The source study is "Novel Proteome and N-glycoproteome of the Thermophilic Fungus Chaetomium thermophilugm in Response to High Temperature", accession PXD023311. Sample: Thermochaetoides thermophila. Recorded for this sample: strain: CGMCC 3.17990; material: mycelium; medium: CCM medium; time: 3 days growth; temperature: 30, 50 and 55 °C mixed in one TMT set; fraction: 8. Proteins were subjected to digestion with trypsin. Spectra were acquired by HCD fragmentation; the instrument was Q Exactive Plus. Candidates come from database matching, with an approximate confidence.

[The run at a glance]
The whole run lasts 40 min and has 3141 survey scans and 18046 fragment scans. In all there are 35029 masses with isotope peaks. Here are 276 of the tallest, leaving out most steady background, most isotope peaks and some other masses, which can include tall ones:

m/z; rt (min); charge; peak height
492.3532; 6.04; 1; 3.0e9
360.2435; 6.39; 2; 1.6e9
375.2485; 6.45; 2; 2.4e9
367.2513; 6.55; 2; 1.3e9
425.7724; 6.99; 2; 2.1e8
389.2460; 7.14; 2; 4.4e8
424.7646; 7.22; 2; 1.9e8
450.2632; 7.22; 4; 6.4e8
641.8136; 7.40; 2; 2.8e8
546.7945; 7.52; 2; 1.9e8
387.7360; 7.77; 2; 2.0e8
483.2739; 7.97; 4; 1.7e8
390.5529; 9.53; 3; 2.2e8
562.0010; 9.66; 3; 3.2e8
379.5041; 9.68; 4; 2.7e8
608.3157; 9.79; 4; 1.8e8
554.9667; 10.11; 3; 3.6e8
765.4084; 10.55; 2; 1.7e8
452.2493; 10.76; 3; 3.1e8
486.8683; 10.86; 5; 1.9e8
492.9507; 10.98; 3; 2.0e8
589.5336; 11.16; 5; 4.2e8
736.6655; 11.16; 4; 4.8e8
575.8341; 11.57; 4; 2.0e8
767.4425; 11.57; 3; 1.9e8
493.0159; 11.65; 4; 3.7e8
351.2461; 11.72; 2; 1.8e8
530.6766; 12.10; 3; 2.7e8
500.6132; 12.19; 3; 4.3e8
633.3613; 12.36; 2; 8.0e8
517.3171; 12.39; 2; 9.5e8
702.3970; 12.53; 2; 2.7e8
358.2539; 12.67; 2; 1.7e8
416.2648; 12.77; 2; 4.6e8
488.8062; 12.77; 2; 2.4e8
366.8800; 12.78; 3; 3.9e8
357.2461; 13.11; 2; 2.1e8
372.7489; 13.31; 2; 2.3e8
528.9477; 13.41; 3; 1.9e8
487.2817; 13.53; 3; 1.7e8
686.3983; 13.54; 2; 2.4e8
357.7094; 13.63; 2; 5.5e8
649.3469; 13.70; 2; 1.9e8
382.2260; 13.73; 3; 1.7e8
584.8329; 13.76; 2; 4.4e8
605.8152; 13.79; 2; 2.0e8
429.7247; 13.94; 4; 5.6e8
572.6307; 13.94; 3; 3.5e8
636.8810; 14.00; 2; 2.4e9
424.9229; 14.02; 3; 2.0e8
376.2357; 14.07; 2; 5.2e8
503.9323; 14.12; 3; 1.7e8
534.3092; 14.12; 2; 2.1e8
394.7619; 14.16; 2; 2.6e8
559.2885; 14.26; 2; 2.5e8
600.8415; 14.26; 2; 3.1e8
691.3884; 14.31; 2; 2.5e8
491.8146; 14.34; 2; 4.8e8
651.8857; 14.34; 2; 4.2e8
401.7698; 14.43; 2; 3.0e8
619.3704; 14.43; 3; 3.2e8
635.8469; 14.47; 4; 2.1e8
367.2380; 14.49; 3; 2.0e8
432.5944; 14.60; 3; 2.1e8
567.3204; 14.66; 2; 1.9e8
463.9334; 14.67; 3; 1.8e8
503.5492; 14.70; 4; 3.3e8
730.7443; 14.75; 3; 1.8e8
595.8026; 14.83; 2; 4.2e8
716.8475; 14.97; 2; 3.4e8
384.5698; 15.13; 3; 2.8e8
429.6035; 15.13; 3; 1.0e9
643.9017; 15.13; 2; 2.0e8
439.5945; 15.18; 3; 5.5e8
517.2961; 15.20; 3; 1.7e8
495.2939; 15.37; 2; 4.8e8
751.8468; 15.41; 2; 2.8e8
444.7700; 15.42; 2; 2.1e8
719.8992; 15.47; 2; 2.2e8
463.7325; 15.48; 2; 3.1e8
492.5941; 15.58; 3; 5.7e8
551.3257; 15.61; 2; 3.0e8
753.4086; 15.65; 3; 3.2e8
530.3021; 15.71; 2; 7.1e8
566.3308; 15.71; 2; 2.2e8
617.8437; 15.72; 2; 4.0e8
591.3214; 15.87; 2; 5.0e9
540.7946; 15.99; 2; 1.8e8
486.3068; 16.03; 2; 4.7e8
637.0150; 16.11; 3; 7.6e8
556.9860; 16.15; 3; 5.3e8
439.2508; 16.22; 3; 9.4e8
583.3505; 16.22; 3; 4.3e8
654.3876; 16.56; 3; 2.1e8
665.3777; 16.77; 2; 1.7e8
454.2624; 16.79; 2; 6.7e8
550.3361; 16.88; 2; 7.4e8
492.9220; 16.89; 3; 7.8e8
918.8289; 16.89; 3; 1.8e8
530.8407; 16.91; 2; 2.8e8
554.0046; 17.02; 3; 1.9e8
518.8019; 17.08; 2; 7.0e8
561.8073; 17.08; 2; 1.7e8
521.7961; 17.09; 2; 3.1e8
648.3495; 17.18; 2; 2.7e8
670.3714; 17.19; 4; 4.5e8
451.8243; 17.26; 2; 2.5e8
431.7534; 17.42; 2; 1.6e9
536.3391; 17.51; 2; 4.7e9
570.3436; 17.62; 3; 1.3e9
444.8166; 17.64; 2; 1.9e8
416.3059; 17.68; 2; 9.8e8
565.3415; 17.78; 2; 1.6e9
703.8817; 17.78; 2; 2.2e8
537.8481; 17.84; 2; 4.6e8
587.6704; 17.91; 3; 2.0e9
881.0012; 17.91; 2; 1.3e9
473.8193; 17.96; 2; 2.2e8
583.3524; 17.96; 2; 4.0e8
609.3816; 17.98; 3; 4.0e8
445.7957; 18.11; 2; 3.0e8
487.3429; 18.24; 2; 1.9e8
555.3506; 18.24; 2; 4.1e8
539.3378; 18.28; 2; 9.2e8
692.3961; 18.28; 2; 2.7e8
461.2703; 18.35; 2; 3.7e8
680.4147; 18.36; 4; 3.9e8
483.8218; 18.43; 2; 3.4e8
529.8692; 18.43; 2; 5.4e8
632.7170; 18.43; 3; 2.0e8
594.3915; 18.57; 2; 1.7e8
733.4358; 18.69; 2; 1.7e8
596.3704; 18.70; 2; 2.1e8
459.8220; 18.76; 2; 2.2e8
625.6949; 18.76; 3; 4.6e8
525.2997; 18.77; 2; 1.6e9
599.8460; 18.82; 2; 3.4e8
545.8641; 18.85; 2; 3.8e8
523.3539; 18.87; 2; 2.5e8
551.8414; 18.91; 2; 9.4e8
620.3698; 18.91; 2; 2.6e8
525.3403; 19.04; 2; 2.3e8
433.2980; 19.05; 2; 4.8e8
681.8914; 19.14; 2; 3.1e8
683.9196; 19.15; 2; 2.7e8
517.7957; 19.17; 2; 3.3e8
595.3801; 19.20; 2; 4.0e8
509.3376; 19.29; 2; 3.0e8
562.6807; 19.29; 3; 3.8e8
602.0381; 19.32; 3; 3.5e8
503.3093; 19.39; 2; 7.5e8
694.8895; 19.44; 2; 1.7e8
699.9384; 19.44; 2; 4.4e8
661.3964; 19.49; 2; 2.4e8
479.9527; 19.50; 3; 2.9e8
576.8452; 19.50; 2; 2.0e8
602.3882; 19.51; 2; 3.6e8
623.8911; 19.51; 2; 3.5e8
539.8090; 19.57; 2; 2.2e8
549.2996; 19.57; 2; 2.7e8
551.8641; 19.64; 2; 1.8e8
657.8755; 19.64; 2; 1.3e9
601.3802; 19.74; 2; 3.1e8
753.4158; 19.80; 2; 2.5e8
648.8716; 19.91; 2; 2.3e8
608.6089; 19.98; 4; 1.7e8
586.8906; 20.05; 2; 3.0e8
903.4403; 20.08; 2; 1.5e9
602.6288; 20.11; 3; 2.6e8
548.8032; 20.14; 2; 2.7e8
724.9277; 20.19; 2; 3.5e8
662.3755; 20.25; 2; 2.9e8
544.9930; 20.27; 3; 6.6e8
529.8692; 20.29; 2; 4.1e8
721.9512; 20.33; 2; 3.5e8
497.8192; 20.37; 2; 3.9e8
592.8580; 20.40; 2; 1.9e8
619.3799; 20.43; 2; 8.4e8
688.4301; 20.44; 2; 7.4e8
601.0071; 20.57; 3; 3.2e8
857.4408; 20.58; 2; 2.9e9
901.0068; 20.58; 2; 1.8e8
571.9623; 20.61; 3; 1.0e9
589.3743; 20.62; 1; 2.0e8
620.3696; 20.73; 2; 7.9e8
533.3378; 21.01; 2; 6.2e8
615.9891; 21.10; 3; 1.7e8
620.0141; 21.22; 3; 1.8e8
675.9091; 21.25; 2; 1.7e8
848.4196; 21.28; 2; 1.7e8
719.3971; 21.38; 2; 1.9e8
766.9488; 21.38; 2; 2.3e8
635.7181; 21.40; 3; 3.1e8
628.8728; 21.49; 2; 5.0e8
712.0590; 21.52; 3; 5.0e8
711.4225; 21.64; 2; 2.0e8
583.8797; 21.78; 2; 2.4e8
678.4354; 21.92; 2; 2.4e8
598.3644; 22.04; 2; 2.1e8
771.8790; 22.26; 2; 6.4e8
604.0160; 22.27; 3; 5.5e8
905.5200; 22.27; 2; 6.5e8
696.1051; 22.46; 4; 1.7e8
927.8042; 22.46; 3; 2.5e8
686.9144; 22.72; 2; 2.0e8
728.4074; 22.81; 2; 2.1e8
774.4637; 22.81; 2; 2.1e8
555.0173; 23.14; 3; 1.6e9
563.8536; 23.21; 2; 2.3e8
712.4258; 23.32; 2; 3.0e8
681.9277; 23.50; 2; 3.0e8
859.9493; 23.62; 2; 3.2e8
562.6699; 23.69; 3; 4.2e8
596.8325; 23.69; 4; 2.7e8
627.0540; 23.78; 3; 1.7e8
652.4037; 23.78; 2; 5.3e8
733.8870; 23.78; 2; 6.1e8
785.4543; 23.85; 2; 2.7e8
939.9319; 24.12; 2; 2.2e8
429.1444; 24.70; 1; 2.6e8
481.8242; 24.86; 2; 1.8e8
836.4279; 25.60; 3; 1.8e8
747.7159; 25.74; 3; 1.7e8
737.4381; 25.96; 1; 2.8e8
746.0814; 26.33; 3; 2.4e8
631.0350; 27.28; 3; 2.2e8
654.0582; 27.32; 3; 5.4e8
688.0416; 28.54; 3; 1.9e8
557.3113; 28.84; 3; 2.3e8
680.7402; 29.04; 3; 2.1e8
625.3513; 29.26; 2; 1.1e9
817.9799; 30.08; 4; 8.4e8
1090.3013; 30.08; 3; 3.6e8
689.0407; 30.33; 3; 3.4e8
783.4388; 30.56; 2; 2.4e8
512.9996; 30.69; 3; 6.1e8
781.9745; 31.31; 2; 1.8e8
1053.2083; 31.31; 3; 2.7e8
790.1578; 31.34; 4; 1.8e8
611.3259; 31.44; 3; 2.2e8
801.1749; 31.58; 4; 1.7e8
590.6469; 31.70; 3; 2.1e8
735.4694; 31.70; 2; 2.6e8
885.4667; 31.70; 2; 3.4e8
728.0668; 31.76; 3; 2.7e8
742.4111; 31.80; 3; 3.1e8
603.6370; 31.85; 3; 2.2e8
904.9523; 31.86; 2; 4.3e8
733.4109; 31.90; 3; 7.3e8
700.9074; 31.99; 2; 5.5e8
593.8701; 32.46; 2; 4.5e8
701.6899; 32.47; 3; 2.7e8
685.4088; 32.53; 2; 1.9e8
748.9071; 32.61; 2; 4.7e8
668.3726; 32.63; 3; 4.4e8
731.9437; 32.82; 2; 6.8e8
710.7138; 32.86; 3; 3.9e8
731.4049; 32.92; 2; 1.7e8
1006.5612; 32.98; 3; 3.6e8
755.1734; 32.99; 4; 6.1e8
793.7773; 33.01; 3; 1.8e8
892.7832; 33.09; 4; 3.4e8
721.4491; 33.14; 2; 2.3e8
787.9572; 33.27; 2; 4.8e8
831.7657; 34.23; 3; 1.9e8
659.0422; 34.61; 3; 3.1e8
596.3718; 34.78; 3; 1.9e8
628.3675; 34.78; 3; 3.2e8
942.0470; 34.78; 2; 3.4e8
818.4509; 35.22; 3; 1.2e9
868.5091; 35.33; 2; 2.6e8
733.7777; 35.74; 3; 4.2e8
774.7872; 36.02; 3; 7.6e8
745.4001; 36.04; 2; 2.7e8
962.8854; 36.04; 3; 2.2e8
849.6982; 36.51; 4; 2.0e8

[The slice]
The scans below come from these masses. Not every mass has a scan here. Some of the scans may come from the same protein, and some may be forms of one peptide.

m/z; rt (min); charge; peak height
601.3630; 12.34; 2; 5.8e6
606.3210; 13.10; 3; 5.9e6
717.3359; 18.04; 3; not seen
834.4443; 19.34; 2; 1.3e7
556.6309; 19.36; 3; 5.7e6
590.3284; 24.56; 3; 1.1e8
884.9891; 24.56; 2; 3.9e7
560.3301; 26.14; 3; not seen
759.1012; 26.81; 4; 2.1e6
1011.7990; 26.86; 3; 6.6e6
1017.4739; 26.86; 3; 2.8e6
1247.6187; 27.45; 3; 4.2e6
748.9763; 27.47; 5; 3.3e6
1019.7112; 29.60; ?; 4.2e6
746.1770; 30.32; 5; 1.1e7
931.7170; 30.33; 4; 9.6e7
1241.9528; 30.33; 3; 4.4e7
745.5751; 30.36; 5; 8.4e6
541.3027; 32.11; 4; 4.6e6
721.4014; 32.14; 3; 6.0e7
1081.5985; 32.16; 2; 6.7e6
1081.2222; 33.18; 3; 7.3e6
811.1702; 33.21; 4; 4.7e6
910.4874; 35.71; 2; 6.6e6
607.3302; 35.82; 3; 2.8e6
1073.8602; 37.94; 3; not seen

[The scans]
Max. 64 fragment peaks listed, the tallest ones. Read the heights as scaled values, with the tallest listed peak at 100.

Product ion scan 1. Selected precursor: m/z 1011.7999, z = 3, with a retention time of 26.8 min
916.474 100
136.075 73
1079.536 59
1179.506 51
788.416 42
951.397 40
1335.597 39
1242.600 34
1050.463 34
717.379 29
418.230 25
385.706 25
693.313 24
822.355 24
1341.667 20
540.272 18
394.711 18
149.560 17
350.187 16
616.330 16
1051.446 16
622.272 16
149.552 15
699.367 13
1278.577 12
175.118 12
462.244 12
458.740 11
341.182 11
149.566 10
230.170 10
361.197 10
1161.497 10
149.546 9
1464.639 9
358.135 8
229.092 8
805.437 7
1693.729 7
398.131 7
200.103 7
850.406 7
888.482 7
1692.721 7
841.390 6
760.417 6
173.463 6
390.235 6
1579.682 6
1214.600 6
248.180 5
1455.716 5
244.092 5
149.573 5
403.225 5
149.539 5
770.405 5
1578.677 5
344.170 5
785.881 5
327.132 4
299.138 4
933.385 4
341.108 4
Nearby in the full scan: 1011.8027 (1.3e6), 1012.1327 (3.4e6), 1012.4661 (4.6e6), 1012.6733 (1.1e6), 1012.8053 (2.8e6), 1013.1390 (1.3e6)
Assignment: (tmt)-GMPTTAQYYVNNEGVEVEEAC(cam)TWR - very strong
Source protein: Uncharacterized protein (CTHT_0009310, G0S0A3, Chaetomium thermophilum)
Peak annotations: Imm-Y at 136.075, y1 at 175.118, internal AQ at 200.103, internal NN at 229.092, whole tag at 230.170, internal NE at 244.092, internal YY-CO at 299.138, internal YY at 327.132, y2-NH3 at 344.170, internal NNE at 358.135, y2 at 361.197, a2 at 390.235, b2 at 418.230, y3 at 462.244, b4 at 616.330, y4 at 622.272, y5 at 693.313, b5-H2O at 699.367, b5 at 717.379, a6 at 760.417, b6-H2O at 770.405, b6 at 788.416, y6 at 822.355, a7 at 888.482, b7 at 916.474, y7-H2O at 933.385, y7 at 951.397, y8 at 1050.463, b8 at 1079.536, y9-H2O at 1161.497, y9 at 1179.506, a9 at 1214.600, b9 at 1242.600, y10 at 1278.577, y11 at 1335.597, b10 at 1341.667, b11 at 1455.716, y12 at 1464.639, y13 at 1578.677, y13 13C at 1579.682, y14 at 1692.721, y14 13C at 1693.729

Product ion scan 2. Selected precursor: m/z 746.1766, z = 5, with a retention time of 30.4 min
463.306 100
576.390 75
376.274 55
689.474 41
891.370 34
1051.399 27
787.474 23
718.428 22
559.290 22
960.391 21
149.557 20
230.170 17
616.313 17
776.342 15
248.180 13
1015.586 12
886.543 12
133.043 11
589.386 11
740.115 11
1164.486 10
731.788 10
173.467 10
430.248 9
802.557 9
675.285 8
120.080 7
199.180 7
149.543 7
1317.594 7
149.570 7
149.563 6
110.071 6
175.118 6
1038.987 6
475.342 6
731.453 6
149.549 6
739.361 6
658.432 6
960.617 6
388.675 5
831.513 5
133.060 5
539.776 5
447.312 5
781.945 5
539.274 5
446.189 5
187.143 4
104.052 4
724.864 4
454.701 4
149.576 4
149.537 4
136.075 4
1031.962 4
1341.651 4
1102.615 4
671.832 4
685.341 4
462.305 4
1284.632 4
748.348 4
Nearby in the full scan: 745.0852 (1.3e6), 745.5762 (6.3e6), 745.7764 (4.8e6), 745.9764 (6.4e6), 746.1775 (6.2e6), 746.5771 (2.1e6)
Assignment: (tmt)-EAEGC(cam)DC(cam)LQGFQITHSLGGGTGAGMGTLLISK(tmt) as its M+3 isotope - strong
Source protein: Tubulin beta chain (CTHT_0041050, G0SA54, Chaetomium thermophilum)
Peak annotations: Imm-M at 104.052, Imm-H at 110.071, Imm-F at 120.080, Imm-C(cam) at 133.043, whole tag at 230.170, y1 at 376.274, b2 at 430.248, y2 at 463.306, b3 at 559.290, y3 at 576.390, b4 at 616.313, y4 at 689.474, a5 at 748.348, b5 at 776.342, y5 at 802.557, b6 at 891.370, y7 at 960.617, b16++ at 1031.962, b7 at 1051.399, b8 at 1164.486

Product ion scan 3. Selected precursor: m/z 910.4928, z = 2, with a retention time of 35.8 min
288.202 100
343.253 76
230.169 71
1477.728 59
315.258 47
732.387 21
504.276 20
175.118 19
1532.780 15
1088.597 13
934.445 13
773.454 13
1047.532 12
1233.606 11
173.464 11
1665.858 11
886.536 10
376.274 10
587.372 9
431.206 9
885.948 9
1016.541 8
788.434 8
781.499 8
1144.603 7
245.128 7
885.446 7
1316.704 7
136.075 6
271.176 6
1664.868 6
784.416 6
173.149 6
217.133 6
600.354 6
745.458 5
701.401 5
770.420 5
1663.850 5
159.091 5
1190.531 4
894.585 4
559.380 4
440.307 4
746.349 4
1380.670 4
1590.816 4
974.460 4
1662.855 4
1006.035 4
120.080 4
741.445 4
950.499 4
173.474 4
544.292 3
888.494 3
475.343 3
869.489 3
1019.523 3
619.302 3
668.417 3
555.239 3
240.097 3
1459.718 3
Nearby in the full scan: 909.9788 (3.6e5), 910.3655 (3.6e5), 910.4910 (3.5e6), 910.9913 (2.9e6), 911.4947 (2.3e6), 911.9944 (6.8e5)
Assignment: (tmt)-LPFWLSDLDTDIR - very strong
Source protein: SPX domain-containing protein (CTHT_0008280, G0S006, Chaetomium thermophilum)
Peak annotations: Imm-F at 120.080, Imm-W at 159.091, y1 at 175.118, internal PF-CO at 217.133, whole tag at 230.169, internal PF at 245.128, y2-NH3 at 271.176, y2 at 288.202, a1 at 315.258, b1 at 343.253, internal PFW at 431.206, b2 at 440.307, y4 at 504.276, internal PFWL at 544.292, a3 at 559.380, b3 at 587.372, y5 at 619.302, y6 at 732.387, a4 at 745.458, internal PFWLSD at 746.349, b4 at 773.454, b5 at 886.536, y8 at 934.445, y9 at 1047.532, b7 at 1088.597, y10 at 1233.606, b9 at 1316.704, y11 at 1380.670, y12-H2O at 1459.718, y12 at 1477.728, b11 at 1532.780

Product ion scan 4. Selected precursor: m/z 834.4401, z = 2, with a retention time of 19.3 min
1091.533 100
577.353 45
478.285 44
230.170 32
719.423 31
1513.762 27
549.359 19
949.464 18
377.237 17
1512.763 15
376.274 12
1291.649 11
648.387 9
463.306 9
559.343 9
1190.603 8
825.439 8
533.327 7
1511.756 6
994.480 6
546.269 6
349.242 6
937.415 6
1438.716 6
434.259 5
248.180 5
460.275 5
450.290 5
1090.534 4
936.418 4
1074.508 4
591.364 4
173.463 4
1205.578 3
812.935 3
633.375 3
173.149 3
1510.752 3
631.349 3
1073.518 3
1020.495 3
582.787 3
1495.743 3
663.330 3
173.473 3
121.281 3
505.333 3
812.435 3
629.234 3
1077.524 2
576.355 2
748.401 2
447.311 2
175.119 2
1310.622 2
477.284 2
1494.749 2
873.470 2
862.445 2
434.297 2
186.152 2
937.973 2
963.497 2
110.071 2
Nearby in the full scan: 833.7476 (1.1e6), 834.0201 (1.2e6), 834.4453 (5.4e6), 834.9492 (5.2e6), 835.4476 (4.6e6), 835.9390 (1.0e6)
Assignment: (tmt)-FTVPC(cam)DAGQSK(tmt) - very strong
Source protein: Peptidase A1 domain-containing protein (CTHT_0050260, G0SBH2, Chaetomium thermophilum)
Peak annotations: whole tag at 230.170, a1 at 349.242, y1 at 376.274, b1 at 377.237, a2 at 450.290, b2-H2O at 460.275, y2 at 463.306, b2 at 478.285, y8++ at 546.269, a3 at 549.359, b3-H2O at 559.343, b3 at 577.353, y3 at 591.364, internal PC(cam)DAGQ at 629.234, y4 at 648.387, y5 at 719.423, precursor-H2O++ at 825.439, b6 at 949.464, y7 at 994.480, b7 at 1020.495, y8-H2O at 1073.518, y8-NH3 at 1074.508, b8 at 1077.524, y8 at 1091.533, y9 at 1190.603, b9 at 1205.578, y10 at 1291.649

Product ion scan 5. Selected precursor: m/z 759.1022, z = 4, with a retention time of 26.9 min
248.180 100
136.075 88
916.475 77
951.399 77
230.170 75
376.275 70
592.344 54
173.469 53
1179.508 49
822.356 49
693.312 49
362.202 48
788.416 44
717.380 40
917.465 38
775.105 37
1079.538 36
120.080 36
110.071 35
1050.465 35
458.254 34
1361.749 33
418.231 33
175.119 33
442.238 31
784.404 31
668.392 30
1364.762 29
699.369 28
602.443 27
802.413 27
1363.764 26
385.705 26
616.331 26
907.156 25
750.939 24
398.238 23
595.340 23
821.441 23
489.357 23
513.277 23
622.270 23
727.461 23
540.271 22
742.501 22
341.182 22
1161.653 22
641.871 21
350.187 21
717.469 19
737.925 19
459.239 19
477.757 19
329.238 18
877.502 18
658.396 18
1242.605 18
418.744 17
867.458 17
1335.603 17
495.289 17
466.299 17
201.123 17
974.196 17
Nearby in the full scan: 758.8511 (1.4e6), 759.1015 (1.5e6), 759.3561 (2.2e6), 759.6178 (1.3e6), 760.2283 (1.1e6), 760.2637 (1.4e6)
Same neutral mass as scan 1, at another charge and at about the same time. The peaks in common include scan 1's y1, y4, y5, y6, y7, y8, y9 and y11.
Assignment: (tmt)-GMPTTAQYYVNNEGVEVEEAC(cam)TWR - very strong
Source protein: Uncharacterized protein (CTHT_0009310, G0S0A3, Chaetomium thermophilum)
Peak annotations: Imm-Y at 136.075, y1 at 175.119, whole tag at 230.170, b2 at 418.231, b4 at 616.331, y4 at 622.270, y5 at 693.312, b5-H2O at 699.369, b5 at 717.380, b6 at 788.416, y6 at 822.356, b7 at 916.475, y7 at 951.399, y8 at 1050.465, b8 at 1079.538, y9 at 1179.508, b9 at 1242.605, y11 at 1335.603

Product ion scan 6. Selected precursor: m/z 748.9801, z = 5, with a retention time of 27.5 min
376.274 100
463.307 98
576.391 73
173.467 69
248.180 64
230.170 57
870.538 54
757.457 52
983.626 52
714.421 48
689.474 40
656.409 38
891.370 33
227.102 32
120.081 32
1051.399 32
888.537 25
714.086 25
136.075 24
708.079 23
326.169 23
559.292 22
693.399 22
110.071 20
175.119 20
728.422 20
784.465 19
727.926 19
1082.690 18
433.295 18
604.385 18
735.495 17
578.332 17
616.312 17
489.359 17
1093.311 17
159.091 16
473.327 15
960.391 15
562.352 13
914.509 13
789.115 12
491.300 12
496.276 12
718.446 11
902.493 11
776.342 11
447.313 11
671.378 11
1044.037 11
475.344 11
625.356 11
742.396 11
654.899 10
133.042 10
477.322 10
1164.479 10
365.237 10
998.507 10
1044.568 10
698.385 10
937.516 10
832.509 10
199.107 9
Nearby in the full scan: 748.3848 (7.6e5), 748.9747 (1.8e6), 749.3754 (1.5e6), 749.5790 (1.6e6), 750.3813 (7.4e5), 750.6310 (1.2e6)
Assignment: (tmt)-EAEGC(cam)DC(cam)LQGFQITHSLGGGTGAGM(ox)GTLLISK(tmt) as its M+1 isotope - strong
Source protein: Tubulin beta chain (CTHT_0041050, G0SA54, Chaetomium thermophilum)
Peak annotations: Imm-H at 110.071, Imm-F at 120.081, Imm-C(cam) at 133.042, whole tag at 230.170, y1 at 376.274, y2 at 463.307, b3 at 559.292, y3 at 576.391, b4 at 616.312, y4 at 689.474, b5 at 776.342, b6 at 891.370, b7 at 1051.399, b8 at 1164.479

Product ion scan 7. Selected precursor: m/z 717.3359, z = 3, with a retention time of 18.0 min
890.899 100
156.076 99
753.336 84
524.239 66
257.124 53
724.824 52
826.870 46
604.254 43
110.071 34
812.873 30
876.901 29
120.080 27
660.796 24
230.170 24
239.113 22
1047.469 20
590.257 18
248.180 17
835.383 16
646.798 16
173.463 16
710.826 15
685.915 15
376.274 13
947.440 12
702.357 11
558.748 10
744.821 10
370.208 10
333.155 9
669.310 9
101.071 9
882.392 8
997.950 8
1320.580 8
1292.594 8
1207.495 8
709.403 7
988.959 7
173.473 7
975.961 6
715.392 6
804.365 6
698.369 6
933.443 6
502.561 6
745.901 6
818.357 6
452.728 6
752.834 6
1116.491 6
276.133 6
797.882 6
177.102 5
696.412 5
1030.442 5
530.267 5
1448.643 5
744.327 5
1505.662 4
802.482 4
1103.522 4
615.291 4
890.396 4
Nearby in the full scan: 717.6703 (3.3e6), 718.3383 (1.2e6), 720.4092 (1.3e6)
Assignment: (tmt)-REAEGC(cam)DC(cam)LQGFQITH - very strong
Source protein: Tubulin beta chain (CTHT_0041050, G0SA54, Chaetomium thermophilum)
Peak annotations: Imm-Q at 101.071, Imm-H at 110.071, Imm-F at 120.080, y1 at 156.076, whole tag at 230.170, y2-H2O at 239.113, y2 at 257.124, internal FQ at 276.133, internal QGF at 333.155, y3 at 370.208, b7++ at 524.239, b8++ at 604.254, b9++ at 660.796, b4-NH3 at 698.369, y6 at 702.357, b4 at 715.392, b10++ at 724.824, b11-H2O++ at 744.327, b11-NH3++ at 744.821, b11++ at 753.336, b12++ at 826.870, b13-NH3++ at 882.392, b13++ at 890.899, b14++ at 947.440, b15-H2O++ at 988.959, b7-NH3 at 1030.442, b7 at 1047.469, y9 at 1103.522, b8 at 1207.495, a9 at 1292.594, b9 at 1320.580, b10 at 1448.643, b11 at 1505.662

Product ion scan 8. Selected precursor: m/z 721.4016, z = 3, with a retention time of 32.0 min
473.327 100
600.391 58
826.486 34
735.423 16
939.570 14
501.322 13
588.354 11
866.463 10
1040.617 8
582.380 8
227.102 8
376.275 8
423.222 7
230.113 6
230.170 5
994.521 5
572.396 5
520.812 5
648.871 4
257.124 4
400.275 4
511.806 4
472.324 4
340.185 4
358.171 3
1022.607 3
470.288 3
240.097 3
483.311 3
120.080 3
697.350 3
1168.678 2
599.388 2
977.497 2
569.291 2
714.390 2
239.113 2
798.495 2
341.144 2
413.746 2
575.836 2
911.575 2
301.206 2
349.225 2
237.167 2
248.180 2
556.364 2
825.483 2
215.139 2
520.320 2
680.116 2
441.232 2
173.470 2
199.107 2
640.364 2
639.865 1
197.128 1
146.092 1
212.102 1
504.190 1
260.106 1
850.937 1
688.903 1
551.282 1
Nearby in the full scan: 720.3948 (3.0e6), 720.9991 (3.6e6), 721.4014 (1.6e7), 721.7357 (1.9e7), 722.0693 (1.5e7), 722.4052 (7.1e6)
Assignment: (tmt)-AVTVPELTQQMFDPK(tmt) - very strong
Source protein: Tubulin beta chain (CTHT_0041050, G0SA54, Chaetomium thermophilum)
Peak annotations: Imm-F at 120.080, internal VP at 197.128, internal PE-CO at 199.107, internal TQ-H2O at 212.102, internal LT at 215.139, internal PE at 227.102, internal TQ at 230.113, whole tag at 230.170, y2++ at 237.167, internal QQ at 257.124, internal QM at 260.106, b1 at 301.206, internal PEL at 340.185, internal TQQ at 358.171, y1 at 376.275, b2 at 400.275, internal PELT at 441.232, y2 at 473.327, b3-H2O at 483.311, b3 at 501.322, internal PELTQ at 569.291, a4 at 572.396, b4-H2O at 582.380, y3 at 588.354, b4 at 600.391, internal PELTQQ at 697.350, y4 at 735.423, a6 at 798.495, b6 at 826.486, y5 at 866.463, a7 at 911.575, b7 at 939.570, y6-NH3 at 977.497, y6 at 994.521, b8-H2O at 1022.607, b8 at 1040.617, b9 at 1168.678

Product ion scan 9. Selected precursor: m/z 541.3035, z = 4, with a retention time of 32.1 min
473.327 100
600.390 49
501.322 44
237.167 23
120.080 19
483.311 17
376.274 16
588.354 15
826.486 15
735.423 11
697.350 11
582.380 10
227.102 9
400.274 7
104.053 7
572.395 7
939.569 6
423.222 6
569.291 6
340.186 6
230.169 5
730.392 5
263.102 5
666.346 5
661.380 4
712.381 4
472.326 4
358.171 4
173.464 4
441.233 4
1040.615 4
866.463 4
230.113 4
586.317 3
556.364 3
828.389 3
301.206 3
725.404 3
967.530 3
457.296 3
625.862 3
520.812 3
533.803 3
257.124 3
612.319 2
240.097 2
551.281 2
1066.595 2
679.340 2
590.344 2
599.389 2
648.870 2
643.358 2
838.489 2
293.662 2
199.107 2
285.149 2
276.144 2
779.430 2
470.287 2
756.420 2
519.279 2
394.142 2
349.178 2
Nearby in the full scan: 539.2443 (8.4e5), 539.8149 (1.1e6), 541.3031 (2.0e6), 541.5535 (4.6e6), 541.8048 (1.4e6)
The same neutral mass as scan 8, in a different charge state and at about the same time. The peaks in common include that scan's b7, b8, y1, y2, y2++, y3, y4 and y5.
Assignment: (tmt)-AVTVPELTQQMFDPK(tmt) - very strong
Source protein: Tubulin beta chain (CTHT_0041050, G0SA54, Chaetomium thermophilum)
Peak annotations: Imm-M at 104.053, Imm-F at 120.080, internal PE-CO at 199.107, internal PE at 227.102, internal TQ at 230.113, whole tag at 230.169, y2++ at 237.167, internal QQ at 257.124, internal FD at 263.102, b1 at 301.206, internal PEL at 340.186, internal TQQ at 358.171, y1 at 376.274, internal MFD at 394.142, b2 at 400.274, internal PELT at 441.233, y2 at 473.327, b3-H2O at 483.311, b3 at 501.322, internal PELTQ at 569.291, a4 at 572.395, b4-H2O at 582.380, y3 at 588.354, b4 at 600.390, y8++ at 612.319, internal PELTQQ at 697.350, y4 at 735.423, b6 at 826.486, y5 at 866.463, b7 at 939.569, b8 at 1040.615

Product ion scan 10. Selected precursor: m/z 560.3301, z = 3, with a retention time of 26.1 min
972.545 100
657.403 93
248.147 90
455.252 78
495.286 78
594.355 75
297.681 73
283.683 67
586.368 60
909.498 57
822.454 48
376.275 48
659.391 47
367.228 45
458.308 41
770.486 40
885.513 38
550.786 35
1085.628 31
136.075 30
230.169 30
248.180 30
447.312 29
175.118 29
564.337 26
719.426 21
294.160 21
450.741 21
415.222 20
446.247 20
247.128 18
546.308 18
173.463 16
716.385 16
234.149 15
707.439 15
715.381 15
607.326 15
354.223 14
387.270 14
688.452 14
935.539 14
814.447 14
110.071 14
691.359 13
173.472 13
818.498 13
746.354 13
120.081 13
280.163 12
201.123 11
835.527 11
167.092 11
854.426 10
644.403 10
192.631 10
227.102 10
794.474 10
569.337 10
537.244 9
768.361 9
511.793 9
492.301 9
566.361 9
Assignment: (tmt)-HQVLSDLAQAVIR - very strong
Source protein: Putative sister chromatid cohesion protein (CTHT_0022910, G0S4I1, Chaetomium thermophilum)
Peak annotations: Imm-H at 110.071, y1 at 175.118, internal LS at 201.123, whole tag at 230.169, b2++ at 248.147, b3++ at 297.681, b4++ at 354.223, b1 at 367.228, y3 at 387.270, b6-H2O++ at 446.247, b6++ at 455.252, y4 at 458.308, b2 at 495.286, b7++ at 511.793, a3 at 566.361, y5-NH3 at 569.337, y5 at 586.368, b3 at 594.355, y6 at 657.403, b4 at 707.439, y7 at 770.486, b5 at 794.474, y8 at 885.513, b6 at 909.498, y9 at 972.545, y10 at 1085.628

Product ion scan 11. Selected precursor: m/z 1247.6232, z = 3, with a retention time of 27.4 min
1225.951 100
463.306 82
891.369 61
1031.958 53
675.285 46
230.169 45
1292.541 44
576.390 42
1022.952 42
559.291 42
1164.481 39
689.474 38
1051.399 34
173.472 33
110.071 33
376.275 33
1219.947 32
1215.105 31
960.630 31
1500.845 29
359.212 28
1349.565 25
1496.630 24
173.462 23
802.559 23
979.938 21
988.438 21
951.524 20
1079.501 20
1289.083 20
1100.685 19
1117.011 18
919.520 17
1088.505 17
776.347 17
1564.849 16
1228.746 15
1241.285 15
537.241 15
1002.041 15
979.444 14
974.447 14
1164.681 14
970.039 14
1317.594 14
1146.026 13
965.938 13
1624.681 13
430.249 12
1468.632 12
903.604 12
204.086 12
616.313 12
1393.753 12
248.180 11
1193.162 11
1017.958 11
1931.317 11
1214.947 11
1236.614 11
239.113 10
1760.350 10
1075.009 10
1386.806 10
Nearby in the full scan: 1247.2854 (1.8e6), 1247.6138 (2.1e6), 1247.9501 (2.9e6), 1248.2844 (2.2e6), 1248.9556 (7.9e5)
Assignment: (tmt)-EAEGC(cam)DC(cam)LQGFQITHSLGGGTGAGM(ox)GTLLISK(tmt) as its M+1 isotope - very strong
Source protein: Tubulin beta chain (CTHT_0041050, G0SA54, Chaetomium thermophilum)
Peak annotations: Imm-H at 110.071, whole tag at 230.169, internal TH at 239.113, b1 at 359.212, y1 at 376.275, b2 at 430.249, y2 at 463.306, b3 at 559.291, y3 at 576.390, b4 at 616.313, y4 at 689.474, b5 at 776.347, y5 at 802.559, b6 at 891.369, y6 at 903.604, y18-CH4SO++ at 919.520, y18++ at 951.524, y7 at 960.630, y19-CH4SO++ at 970.039, b15-H2O++ at 979.444, b15-NH3++ at 979.938, b15++ at 988.438, y19++ at 1002.041, b16-H2O++ at 1022.952, b16++ at 1031.958, b7 at 1051.399, b17-H2O++ at 1079.501, b17++ at 1088.505, y9-CH4SO at 1100.685, b18++ at 1117.011, b8 at 1164.481, y9 at 1164.681, precursor-CH4SO+++ at 1225.951, y11-CH4SO at 1228.746, precursor-H2O+++ at 1241.285, b9 at 1292.541, b10 at 1349.565, y13-CH4SO at 1386.806, a11 at 1468.632, b11 at 1496.630, y15-CH4SO at 1500.845, y15 at 1564.849, b12 at 1624.681

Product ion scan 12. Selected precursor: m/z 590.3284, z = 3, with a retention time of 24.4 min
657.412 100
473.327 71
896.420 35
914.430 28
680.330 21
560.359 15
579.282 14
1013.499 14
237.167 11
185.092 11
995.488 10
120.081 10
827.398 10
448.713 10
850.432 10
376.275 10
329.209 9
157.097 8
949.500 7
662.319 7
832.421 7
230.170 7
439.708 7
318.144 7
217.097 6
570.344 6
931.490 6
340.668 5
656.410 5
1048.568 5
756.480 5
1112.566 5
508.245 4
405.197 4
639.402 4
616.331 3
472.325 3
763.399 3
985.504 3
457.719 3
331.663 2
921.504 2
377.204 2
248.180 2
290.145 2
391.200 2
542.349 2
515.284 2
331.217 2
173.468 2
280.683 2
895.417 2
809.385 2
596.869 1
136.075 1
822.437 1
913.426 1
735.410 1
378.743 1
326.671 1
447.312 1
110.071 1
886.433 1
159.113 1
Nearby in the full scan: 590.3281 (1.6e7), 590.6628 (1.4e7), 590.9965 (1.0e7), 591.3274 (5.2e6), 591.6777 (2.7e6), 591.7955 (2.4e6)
Assignment: (tmt)-M(ox)MATFSVVPSPK(tmt) - strong; (tmt)-MM(ox)ATFSVVPSPK(tmt) - very weak
Source protein: Tubulin beta chain (CTHT_0041050, G0SA54, Chaetomium thermophilum)
Peak annotations under the best match: Imm-F at 120.081, internal PS-CO at 157.097, internal PS at 185.092, whole tag at 230.170, y2++ at 237.167, y3++ at 280.683, y4++ at 329.209, y1 at 376.275, b1 at 377.204, y5++ at 378.743, y2 at 473.327, b2 at 508.245, b3-CH4SO at 515.284, y3-H2O at 542.349, y3 at 560.359, b3 at 579.282, b4-CH4SO at 616.331, y4-H2O at 639.402, y4 at 657.412, b4-H2O at 662.319, b4 at 680.330, y5 at 756.480, b5-CH4SO at 763.399, b5-H2O at 809.385, b5 at 827.398, b6-CH4SO at 850.432, a6 at 886.433, b6-H2O at 896.420, b6 at 914.430, b7-CH4SO at 949.500, a7 at 985.504, b7-H2O at 995.488, b7 at 1013.499, b8-CH4SO at 1048.568, b8 at 1112.566

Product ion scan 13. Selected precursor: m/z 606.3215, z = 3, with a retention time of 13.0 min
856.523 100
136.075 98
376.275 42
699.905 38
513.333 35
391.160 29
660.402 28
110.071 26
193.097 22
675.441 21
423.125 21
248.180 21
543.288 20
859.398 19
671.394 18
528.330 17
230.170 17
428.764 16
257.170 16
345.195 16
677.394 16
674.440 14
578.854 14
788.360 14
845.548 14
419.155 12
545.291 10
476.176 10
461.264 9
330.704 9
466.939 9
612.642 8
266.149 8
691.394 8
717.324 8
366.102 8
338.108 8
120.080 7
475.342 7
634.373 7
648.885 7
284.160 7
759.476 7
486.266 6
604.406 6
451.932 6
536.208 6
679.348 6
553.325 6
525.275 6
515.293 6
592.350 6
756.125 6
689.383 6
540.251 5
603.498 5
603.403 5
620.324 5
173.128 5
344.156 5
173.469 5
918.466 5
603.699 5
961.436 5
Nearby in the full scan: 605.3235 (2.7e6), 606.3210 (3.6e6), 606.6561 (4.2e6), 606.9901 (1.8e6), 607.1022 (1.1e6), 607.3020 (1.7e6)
Assignment: none found

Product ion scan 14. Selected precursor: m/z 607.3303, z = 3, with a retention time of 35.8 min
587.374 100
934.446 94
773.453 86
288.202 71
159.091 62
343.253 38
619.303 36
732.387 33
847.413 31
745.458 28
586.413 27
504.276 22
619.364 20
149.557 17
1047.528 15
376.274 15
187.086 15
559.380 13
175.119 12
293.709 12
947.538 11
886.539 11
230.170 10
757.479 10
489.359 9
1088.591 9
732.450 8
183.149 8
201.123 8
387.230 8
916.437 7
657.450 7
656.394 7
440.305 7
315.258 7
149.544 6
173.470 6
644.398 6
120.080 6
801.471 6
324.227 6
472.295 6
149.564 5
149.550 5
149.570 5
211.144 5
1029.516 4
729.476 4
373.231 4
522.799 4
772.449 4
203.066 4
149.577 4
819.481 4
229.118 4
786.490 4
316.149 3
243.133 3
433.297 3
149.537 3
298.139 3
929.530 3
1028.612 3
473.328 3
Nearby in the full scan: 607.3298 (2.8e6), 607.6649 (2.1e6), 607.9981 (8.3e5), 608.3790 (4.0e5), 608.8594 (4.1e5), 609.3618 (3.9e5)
The same neutral mass as scan 3, in a different charge state and at about the same time. Shared peaks include that scan's b7, y1, y2, y4, y5, y6, y8 and y9.
Assignment: (tmt)-LPFWLSDLDTDIR - very strong
Source protein: SPX domain-containing protein (CTHT_0008280, G0S006, Chaetomium thermophilum)
Peak annotations: Imm-F at 120.080, Imm-W at 159.091, y1 at 175.119, internal LS at 201.123, internal SD at 203.066, internal DL at 229.118, whole tag at 230.170, y2 at 288.202, internal LSD-H2O at 298.139, a1 at 315.258, internal LSD at 316.149, b1 at 343.253, b2 at 440.305, y4 at 504.276, a3 at 559.380, b3 at 587.374, y5 at 619.303, y6 at 732.387, a4 at 745.458, b4 at 773.453, y7 at 847.413, b5 at 886.539, y8-H2O at 916.437, y8 at 934.446, y9-H2O at 1029.516, y9 at 1047.528, b7 at 1088.591

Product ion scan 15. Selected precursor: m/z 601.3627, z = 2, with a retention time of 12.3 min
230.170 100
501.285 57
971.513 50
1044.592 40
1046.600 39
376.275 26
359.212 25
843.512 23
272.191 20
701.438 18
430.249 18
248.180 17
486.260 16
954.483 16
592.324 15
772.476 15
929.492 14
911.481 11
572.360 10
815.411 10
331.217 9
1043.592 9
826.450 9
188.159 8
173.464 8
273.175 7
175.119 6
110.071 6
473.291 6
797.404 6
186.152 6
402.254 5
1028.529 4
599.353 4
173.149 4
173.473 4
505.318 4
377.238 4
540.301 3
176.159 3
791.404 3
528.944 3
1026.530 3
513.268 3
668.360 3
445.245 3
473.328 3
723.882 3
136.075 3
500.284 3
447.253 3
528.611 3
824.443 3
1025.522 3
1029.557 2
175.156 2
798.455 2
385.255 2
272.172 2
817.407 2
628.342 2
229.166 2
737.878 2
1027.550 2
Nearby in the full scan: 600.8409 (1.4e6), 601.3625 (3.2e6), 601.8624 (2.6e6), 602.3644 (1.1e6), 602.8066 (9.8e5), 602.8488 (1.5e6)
Assignment: (tmt)-EAAVPEK(tmt) - weak
Source protein: Letm1 RBD domain-containing protein (CTHT_0073430, G0SHU7, Chaetomium thermophilum), if the peptide is right
Peak annotations: whole tag at 230.170, a1 at 331.217, b1 at 359.212, y1 at 376.275, a2 at 402.254, b2 at 430.249, a3 at 473.291, b3 at 501.285, y2 at 505.318, y4 at 701.438, y5 at 772.476, a6 at 798.455, b6 at 826.450, y6 at 843.512

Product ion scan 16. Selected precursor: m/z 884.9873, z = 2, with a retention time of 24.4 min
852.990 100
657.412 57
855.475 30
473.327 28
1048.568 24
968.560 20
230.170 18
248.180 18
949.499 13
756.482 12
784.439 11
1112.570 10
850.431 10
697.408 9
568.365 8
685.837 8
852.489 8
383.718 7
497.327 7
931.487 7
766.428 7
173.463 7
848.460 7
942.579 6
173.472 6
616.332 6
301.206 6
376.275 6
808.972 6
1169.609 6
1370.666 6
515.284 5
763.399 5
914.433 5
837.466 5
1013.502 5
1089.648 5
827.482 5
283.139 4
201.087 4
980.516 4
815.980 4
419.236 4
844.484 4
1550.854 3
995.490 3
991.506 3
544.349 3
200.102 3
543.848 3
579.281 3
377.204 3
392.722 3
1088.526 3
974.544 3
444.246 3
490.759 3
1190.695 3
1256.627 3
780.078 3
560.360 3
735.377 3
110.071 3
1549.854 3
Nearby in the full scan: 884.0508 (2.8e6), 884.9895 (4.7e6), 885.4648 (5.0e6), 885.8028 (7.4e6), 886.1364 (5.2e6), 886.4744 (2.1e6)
The same neutral mass as scan 12, in a different charge state and at about the same time. Shared peaks include that scan's b6, b7, b8, y1, y2, y3, y4 and y5.
Assignment: (tmt)-M(ox)MATFSVVPSPK(tmt) - strong
Source protein: Tubulin beta chain (CTHT_0041050, G0SA54, Chaetomium thermophilum)
Peak annotations: whole tag at 230.170, y1 at 376.275, b1 at 377.204, b2-CH4SO at 444.246, y2 at 473.327, b3-CH4SO at 515.284, y3 at 560.360, b3 at 579.281, b4-CH4SO at 616.332, y4 at 657.412, y5 at 756.482, b5-CH4SO at 763.399, b6-CH4SO at 850.431, precursor-CH4SO++ at 852.990, b6 at 914.433, y7 at 942.579, b7-CH4SO at 949.499, b7-H2O at 995.490, b7 at 1013.502, b8-CH4SO at 1048.568, y8 at 1089.648, b8 at 1112.570, y9 at 1190.695

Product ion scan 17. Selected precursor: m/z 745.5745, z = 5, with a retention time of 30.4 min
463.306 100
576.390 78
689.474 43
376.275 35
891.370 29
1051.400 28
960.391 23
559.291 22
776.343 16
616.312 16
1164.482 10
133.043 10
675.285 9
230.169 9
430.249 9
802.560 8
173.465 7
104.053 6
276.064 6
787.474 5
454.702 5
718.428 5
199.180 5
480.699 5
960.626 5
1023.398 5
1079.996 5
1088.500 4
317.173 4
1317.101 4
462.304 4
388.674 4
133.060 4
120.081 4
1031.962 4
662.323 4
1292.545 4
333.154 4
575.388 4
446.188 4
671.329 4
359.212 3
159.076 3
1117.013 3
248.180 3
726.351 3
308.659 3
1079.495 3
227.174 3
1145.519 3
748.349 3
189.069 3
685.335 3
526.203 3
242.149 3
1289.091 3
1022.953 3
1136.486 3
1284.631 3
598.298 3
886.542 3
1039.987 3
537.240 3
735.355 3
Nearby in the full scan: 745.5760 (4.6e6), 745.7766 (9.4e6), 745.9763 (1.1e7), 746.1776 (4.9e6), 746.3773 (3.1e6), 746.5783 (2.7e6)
Assignment: (tmt)-EAEGC(cam)DC(cam)LQGFQITHSLGGGTGAGMGTLLISK(tmt) - very strong
Source protein: Tubulin beta chain (CTHT_0041050, G0SA54, Chaetomium thermophilum)
Peak annotations: Imm-M at 104.053, Imm-F at 120.081, Imm-C(cam) at 133.043, internal GT at 159.076, internal GM at 189.069, internal LL-CO at 199.180, internal LL at 227.174, whole tag at 230.169, internal LQ at 242.149, internal C(cam)D at 276.064, internal QGF at 333.154, b1 at 359.212, y1 at 376.275, b2 at 430.249, y2 at 463.306, b3 at 559.291, y3 at 576.390, b4-H2O at 598.298, b4 at 616.312, y4 at 689.474, a5 at 748.349, b5 at 776.343, y5 at 802.560, b6 at 891.370, y7 at 960.626, b16-H2O++ at 1022.953, a7 at 1023.398, b16++ at 1031.962, b7 at 1051.400, b17-H2O++ at 1079.495, b17-NH3++ at 1079.996, b17++ at 1088.500, b18++ at 1117.013, a8 at 1136.486, b19++ at 1145.519, b8 at 1164.482, b9 at 1292.545, b24++ at 1317.101

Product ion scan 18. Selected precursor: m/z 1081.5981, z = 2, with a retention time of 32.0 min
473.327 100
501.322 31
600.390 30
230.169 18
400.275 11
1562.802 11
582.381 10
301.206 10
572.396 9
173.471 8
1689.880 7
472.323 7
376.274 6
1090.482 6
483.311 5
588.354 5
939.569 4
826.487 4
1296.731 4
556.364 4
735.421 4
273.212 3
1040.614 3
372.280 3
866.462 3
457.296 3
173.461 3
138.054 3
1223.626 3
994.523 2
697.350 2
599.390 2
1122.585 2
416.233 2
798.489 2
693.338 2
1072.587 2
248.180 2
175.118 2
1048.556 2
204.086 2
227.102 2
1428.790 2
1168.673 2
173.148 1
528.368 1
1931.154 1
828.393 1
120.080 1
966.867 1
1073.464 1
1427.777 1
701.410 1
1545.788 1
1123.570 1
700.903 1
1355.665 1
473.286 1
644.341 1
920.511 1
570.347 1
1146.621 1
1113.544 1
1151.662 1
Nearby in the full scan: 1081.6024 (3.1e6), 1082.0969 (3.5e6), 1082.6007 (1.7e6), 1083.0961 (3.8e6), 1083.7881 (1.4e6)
Same neutral mass as scan 8, at another charge and at about the same time. Recurring here: scan 8's b8, b9, y1, y2, y3, y4, y5 and y6.
Assignment: (tmt)-AVTVPELTQQMFDPK(tmt) - very strong
Source protein: Tubulin beta chain (CTHT_0041050, G0SA54, Chaetomium thermophilum)
Peak annotations: Imm-F at 120.080, internal PE at 227.102, whole tag at 230.169, a1 at 273.212, b1 at 301.206, a2 at 372.280, y1 at 376.274, b2 at 400.275, y2 at 473.327, b3-H2O at 483.311, b3 at 501.322, y3-H2O at 570.347, a4 at 572.396, b4-H2O at 582.381, y3 at 588.354, b4 at 600.390, internal PELTQQ at 697.350, y4 at 735.421, a6 at 798.489, b6 at 826.487, y5 at 866.462, b7 at 939.569, y6 at 994.523, b8 at 1040.614, precursor-H2O++ at 1072.587, y7 at 1122.585, b9 at 1168.673, y8 at 1223.626, b10 at 1296.731, b11 at 1427.777, b11 13C at 1428.790, y11-NH3 at 1545.788, y11 at 1562.802, b13 at 1689.880

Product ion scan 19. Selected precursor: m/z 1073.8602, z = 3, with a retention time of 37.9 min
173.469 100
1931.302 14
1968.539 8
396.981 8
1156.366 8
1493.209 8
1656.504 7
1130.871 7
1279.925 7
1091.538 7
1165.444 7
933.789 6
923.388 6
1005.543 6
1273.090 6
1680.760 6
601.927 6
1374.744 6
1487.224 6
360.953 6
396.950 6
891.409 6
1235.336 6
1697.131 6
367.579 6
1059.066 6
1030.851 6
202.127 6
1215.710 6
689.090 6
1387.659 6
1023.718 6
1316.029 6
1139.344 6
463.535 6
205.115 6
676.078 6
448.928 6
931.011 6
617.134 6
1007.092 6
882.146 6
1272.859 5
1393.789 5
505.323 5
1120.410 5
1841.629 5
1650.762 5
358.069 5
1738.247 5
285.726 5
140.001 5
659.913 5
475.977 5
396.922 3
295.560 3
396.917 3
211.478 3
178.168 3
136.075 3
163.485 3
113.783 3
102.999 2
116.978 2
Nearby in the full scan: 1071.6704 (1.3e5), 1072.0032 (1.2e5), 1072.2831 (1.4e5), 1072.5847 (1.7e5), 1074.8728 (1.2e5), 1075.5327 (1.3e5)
Assignment: unidentified

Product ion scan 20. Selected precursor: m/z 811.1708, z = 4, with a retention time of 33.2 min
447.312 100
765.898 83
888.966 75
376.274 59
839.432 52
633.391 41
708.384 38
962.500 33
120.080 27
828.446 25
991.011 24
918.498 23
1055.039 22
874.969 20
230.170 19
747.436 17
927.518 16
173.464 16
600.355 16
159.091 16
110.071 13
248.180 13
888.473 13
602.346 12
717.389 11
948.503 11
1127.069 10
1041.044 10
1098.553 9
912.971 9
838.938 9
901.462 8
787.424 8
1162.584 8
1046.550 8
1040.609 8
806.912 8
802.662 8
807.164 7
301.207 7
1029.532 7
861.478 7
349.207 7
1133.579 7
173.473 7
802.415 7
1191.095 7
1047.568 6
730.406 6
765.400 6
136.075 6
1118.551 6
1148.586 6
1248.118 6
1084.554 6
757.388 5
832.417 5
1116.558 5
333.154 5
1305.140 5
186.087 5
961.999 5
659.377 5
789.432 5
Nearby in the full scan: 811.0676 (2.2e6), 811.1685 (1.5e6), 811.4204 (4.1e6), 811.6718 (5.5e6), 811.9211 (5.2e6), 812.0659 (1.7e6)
Assignment: (tmt)-AGPFGQLFRPDN(deam)FVFGQSGAGNNWAK(tmt) - very strong
Source protein: Tubulin beta chain (CTHT_0041050, G0SA54, Chaetomium thermophilum)
Peak annotations: Imm-F at 120.080, Imm-W at 159.091, internal GQ at 186.087, whole tag at 230.170, b1 at 301.207, internal FGQ at 333.154, y1 at 376.274, y2 at 447.312, b4 at 602.346, y3 at 633.391, b5 at 659.377, b11++ at 708.384, y4-NH3 at 730.406, y4 at 747.436, b12-NH3++ at 757.388, b12++ at 765.898, b6 at 787.424, precursor-NH3++++ at 806.912, precursor-NH3++++ 13C at 807.164, b13++ at 839.432, y5 at 861.478, b14++ at 888.966, y6 at 918.498, b15++ at 962.500, b16++ at 991.011, y8-NH3 at 1029.532, y8 at 1046.550, b17++ at 1055.039, b18++ at 1098.553, y9-NH3 at 1116.558, b19-NH3++ at 1118.551, b19++ at 1127.069, y9 at 1133.579, b20++ at 1162.584, b21++ at 1191.095, b22++ at 1248.118, b23++ at 1305.140

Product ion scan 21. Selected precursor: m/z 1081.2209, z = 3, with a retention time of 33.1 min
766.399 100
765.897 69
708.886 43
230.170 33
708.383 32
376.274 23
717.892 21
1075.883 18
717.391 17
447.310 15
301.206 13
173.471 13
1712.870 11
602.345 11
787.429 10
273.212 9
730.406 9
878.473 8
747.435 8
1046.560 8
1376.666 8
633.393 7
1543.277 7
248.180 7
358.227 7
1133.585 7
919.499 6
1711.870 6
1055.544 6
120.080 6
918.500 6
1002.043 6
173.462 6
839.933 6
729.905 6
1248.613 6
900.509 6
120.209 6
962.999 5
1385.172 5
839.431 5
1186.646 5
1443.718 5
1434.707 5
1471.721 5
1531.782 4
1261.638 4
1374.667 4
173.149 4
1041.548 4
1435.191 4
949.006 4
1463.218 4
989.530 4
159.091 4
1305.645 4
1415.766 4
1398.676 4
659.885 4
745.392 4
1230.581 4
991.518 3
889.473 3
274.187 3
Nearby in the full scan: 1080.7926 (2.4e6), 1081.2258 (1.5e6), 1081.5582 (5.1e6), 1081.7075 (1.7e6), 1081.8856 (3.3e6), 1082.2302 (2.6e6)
Same neutral mass as scan 20, in a different charge state and at about the same time. Shared peaks include scan 20's b13++, y1, y2, y3, y4, y6, y8 and y9.
Assignment: (tmt)-AGPFGQLFRPDN(deam)FVFGQSGAGNNWAK(tmt) - very strong
Source protein: Tubulin beta chain (CTHT_0041050, G0SA54, Chaetomium thermophilum)
Peak annotations: Imm-F at 120.080, Imm-W at 159.091, whole tag at 230.170, a1 at 273.212, b1 at 301.206, b2 at 358.227, y1 at 376.274, y2 at 447.310, b4 at 602.345, y3 at 633.393, b11++ at 708.383, b11++ 13C at 708.886, y4-NH3 at 730.406, y4 at 747.435, b12++ at 765.897, b12++ 13C at 766.399, b6 at 787.429, b13++ at 839.431, b13++ 13C at 839.933, b7 at 900.509, y6 at 918.500, y6 13C at 919.499, y7 at 989.530, y8 at 1046.560, y9 at 1133.585, b9-NH3 at 1186.646, y10 at 1261.638, y23-H2O++ at 1385.172, b11 at 1415.766, y14 at 1711.870, y14 13C at 1712.870

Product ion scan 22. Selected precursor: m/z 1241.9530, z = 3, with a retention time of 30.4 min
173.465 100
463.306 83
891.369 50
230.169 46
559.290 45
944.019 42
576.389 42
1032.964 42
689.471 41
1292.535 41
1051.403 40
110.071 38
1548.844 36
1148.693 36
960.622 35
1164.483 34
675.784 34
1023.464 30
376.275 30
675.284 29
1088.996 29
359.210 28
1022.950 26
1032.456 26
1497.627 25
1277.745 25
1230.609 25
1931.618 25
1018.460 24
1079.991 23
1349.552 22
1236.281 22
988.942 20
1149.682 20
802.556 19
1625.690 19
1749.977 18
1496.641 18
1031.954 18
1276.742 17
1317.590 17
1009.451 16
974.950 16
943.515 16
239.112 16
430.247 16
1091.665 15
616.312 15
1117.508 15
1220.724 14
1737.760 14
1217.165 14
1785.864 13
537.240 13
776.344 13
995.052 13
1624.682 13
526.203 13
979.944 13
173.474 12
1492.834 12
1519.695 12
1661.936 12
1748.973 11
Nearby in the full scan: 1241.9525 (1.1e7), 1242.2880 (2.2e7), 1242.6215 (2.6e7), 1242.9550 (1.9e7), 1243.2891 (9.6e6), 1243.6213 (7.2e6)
The same neutral mass as scan 17, in a different charge state and at about the same time. The peaks in common include that scan's b9, b16++, y1, y2, y3, y4, y5 and y7.
Assignment: (tmt)-EAEGC(cam)DC(cam)LQGFQITHSLGGGTGAGMGTLLISK(tmt) - very strong
Source protein: Tubulin beta chain (CTHT_0041050, G0SA54, Chaetomium thermophilum)
Peak annotations: Imm-H at 110.071, whole tag at 230.169, internal TH at 239.112, b1 at 359.210, y1 at 376.275, b2 at 430.247, y2 at 463.306, b3 at 559.290, y3 at 576.389, b4 at 616.312, y4 at 689.471, b5 at 776.344, y5 at 802.556, b6 at 891.369, y18++ at 943.515, y7 at 960.622, b16-H2O++ at 1022.950, b16++ at 1031.954, b16++ 13C at 1032.456, b16++ 13C2 at 1032.964, b7 at 1051.403, b17-NH3++ at 1079.991, y8 at 1091.665, y9 at 1148.693, b8 at 1164.483, precursor-NH3+++ at 1236.281, y11 at 1276.742, y11 13C at 1277.745, b9 at 1292.535, b10 at 1349.552, b11 at 1496.641, y15 at 1548.844, b12 at 1624.682, b12 13C at 1625.690, y16 at 1661.936, b13 at 1737.760, y17 at 1748.973, y17 13C at 1749.977

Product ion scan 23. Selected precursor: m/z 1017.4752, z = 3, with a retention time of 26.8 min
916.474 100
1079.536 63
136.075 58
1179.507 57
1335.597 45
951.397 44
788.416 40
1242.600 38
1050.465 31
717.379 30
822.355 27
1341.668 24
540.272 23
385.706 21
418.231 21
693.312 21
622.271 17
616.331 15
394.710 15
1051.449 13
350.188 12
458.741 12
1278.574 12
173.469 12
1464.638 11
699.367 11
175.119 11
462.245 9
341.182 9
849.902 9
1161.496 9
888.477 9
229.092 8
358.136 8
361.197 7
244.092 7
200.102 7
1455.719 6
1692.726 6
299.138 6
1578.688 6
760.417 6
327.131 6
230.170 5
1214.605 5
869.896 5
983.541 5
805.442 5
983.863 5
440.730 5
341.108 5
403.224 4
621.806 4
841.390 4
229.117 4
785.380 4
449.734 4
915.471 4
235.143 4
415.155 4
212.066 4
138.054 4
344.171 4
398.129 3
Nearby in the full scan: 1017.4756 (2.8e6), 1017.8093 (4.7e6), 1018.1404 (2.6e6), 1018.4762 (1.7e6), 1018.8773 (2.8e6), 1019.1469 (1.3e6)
Assignment: (tmt)-GM(ox)PTTAQYYVNNEGVEVEEAC(cam)TWR as its M+1 isotope - weak; (tmt)-GMP(ox)TTAQYYVNNEGVEVEEAC(cam)TWR as its M+1 isotope - very weak; (tmt)-GMPTTAQYYVNNEGVEVEEAC(cam)TW(ox)R as its M+1 isotope - very weak
Source protein: Uncharacterized protein (CTHT_0009310, G0S0A3, Chaetomium thermophilum)
Peak annotations under the best match: Imm-Y at 136.075, y1 at 175.119, whole tag at 230.170, y2-NH3 at 344.171, internal NNE at 358.136, y2 at 361.197, internal NNEG at 415.155, y3 at 462.245, y4 at 622.271, y5 at 693.312, y6 at 822.355, y7 at 951.397, y8 at 1050.465, y9-H2O at 1161.496, y9 at 1179.507, y10 at 1278.574, y11 at 1335.597, y12 at 1464.638, y13 at 1578.688, y14 at 1692.726

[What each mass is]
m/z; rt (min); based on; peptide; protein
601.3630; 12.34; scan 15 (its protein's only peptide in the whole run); (tmt)-EAAVPEK(tmt) (uncertain); Letm1 RBD domain-containing protein (G0SHU7), if the peptide is right (rests on one peptide)
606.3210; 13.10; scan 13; unlabelled; -
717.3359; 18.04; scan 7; (tmt)-REAEGC(cam)DC(cam)LQGFQITH; Tubulin beta chain (G0SA54)
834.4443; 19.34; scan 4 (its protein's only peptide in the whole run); (tmt)-FTVPC(cam)DAGQSK(tmt); Peptidase A1 domain-containing protein (G0SBH2) (rests on one peptide)
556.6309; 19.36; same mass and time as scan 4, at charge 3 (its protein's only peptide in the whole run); (tmt)-FTVPC(cam)DAGQSK(tmt); Peptidase A1 domain-containing protein (G0SBH2) (rests on one peptide)
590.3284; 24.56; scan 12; (tmt)-M(ox)MATFSVVPSPK(tmt) (site uncertain); Tubulin beta chain (G0SA54)
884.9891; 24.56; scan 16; (tmt)-M(ox)MATFSVVPSPK(tmt); Tubulin beta chain (G0SA54)
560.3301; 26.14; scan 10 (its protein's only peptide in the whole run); (tmt)-HQVLSDLAQAVIR; Putative sister chromatid cohesion protein (G0S4I1) (rests on one peptide)
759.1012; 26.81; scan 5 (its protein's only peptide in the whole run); (tmt)-GMPTTAQYYVNNEGVEVEEAC(cam)TWR; Uncharacterized protein (G0S0A3) (rests on one peptide)
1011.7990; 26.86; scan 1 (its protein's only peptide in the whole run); (tmt)-GMPTTAQYYVNNEGVEVEEAC(cam)TWR; Uncharacterized protein (G0S0A3) (rests on one peptide)
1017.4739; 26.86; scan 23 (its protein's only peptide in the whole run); (tmt)-GM(ox)PTTAQYYVNNEGVEVEEAC(cam)TWR as its M+1 isotope (site uncertain); Uncharacterized protein (G0S0A3) (rests on one peptide)
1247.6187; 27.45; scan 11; (tmt)-EAEGC(cam)DC(cam)LQGFQITHSLGGGTGAGM(ox)GTLLISK(tmt) as its M+1 isotope; Tubulin beta chain (G0SA54)
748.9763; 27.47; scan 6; (tmt)-EAEGC(cam)DC(cam)LQGFQITHSLGGGTGAGM(ox)GTLLISK(tmt) as its M+1 isotope; Tubulin beta chain (G0SA54)
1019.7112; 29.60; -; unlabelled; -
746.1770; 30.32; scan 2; (tmt)-EAEGC(cam)DC(cam)LQGFQITHSLGGGTGAGMGTLLISK(tmt) as its M+3 isotope; Tubulin beta chain (G0SA54)
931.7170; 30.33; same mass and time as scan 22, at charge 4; (tmt)-EAEGC(cam)DC(cam)LQGFQITHSLGGGTGAGMGTLLISK(tmt); Tubulin beta chain (G0SA54)
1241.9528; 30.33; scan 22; (tmt)-EAEGC(cam)DC(cam)LQGFQITHSLGGGTGAGMGTLLISK(tmt); Tubulin beta chain (G0SA54)
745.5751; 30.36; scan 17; (tmt)-EAEGC(cam)DC(cam)LQGFQITHSLGGGTGAGMGTLLISK(tmt); Tubulin beta chain (G0SA54)
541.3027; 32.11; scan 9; (tmt)-AVTVPELTQQMFDPK(tmt); Tubulin beta chain (G0SA54)
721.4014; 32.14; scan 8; (tmt)-AVTVPELTQQMFDPK(tmt); Tubulin beta chain (G0SA54)
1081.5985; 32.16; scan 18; (tmt)-AVTVPELTQQMFDPK(tmt); Tubulin beta chain (G0SA54)
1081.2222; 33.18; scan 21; (tmt)-AGPFGQLFRPDN(deam)FVFGQSGAGNNWAK(tmt); Tubulin beta chain (G0SA54)
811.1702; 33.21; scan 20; (tmt)-AGPFGQLFRPDN(deam)FVFGQSGAGNNWAK(tmt); Tubulin beta chain (G0SA54)
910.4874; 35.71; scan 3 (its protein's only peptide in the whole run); (tmt)-LPFWLSDLDTDIR; SPX domain-containing protein (G0S006) (rests on one peptide)
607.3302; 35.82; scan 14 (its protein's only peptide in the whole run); (tmt)-LPFWLSDLDTDIR; SPX domain-containing protein (G0S006) (rests on one peptide)
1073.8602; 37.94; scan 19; unlabelled; -

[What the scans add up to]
- Scans 2, 6, 7, 8, 9, 11, 12, 16, 17, 18, 20, 21 and 22: 5 peptides of Tubulin beta chain (CTHT_0041050, G0SA54, Chaetomium thermophilum). These scans cover residues 78-103, 122-154, 163-174 and 283-297 of its 447 residues.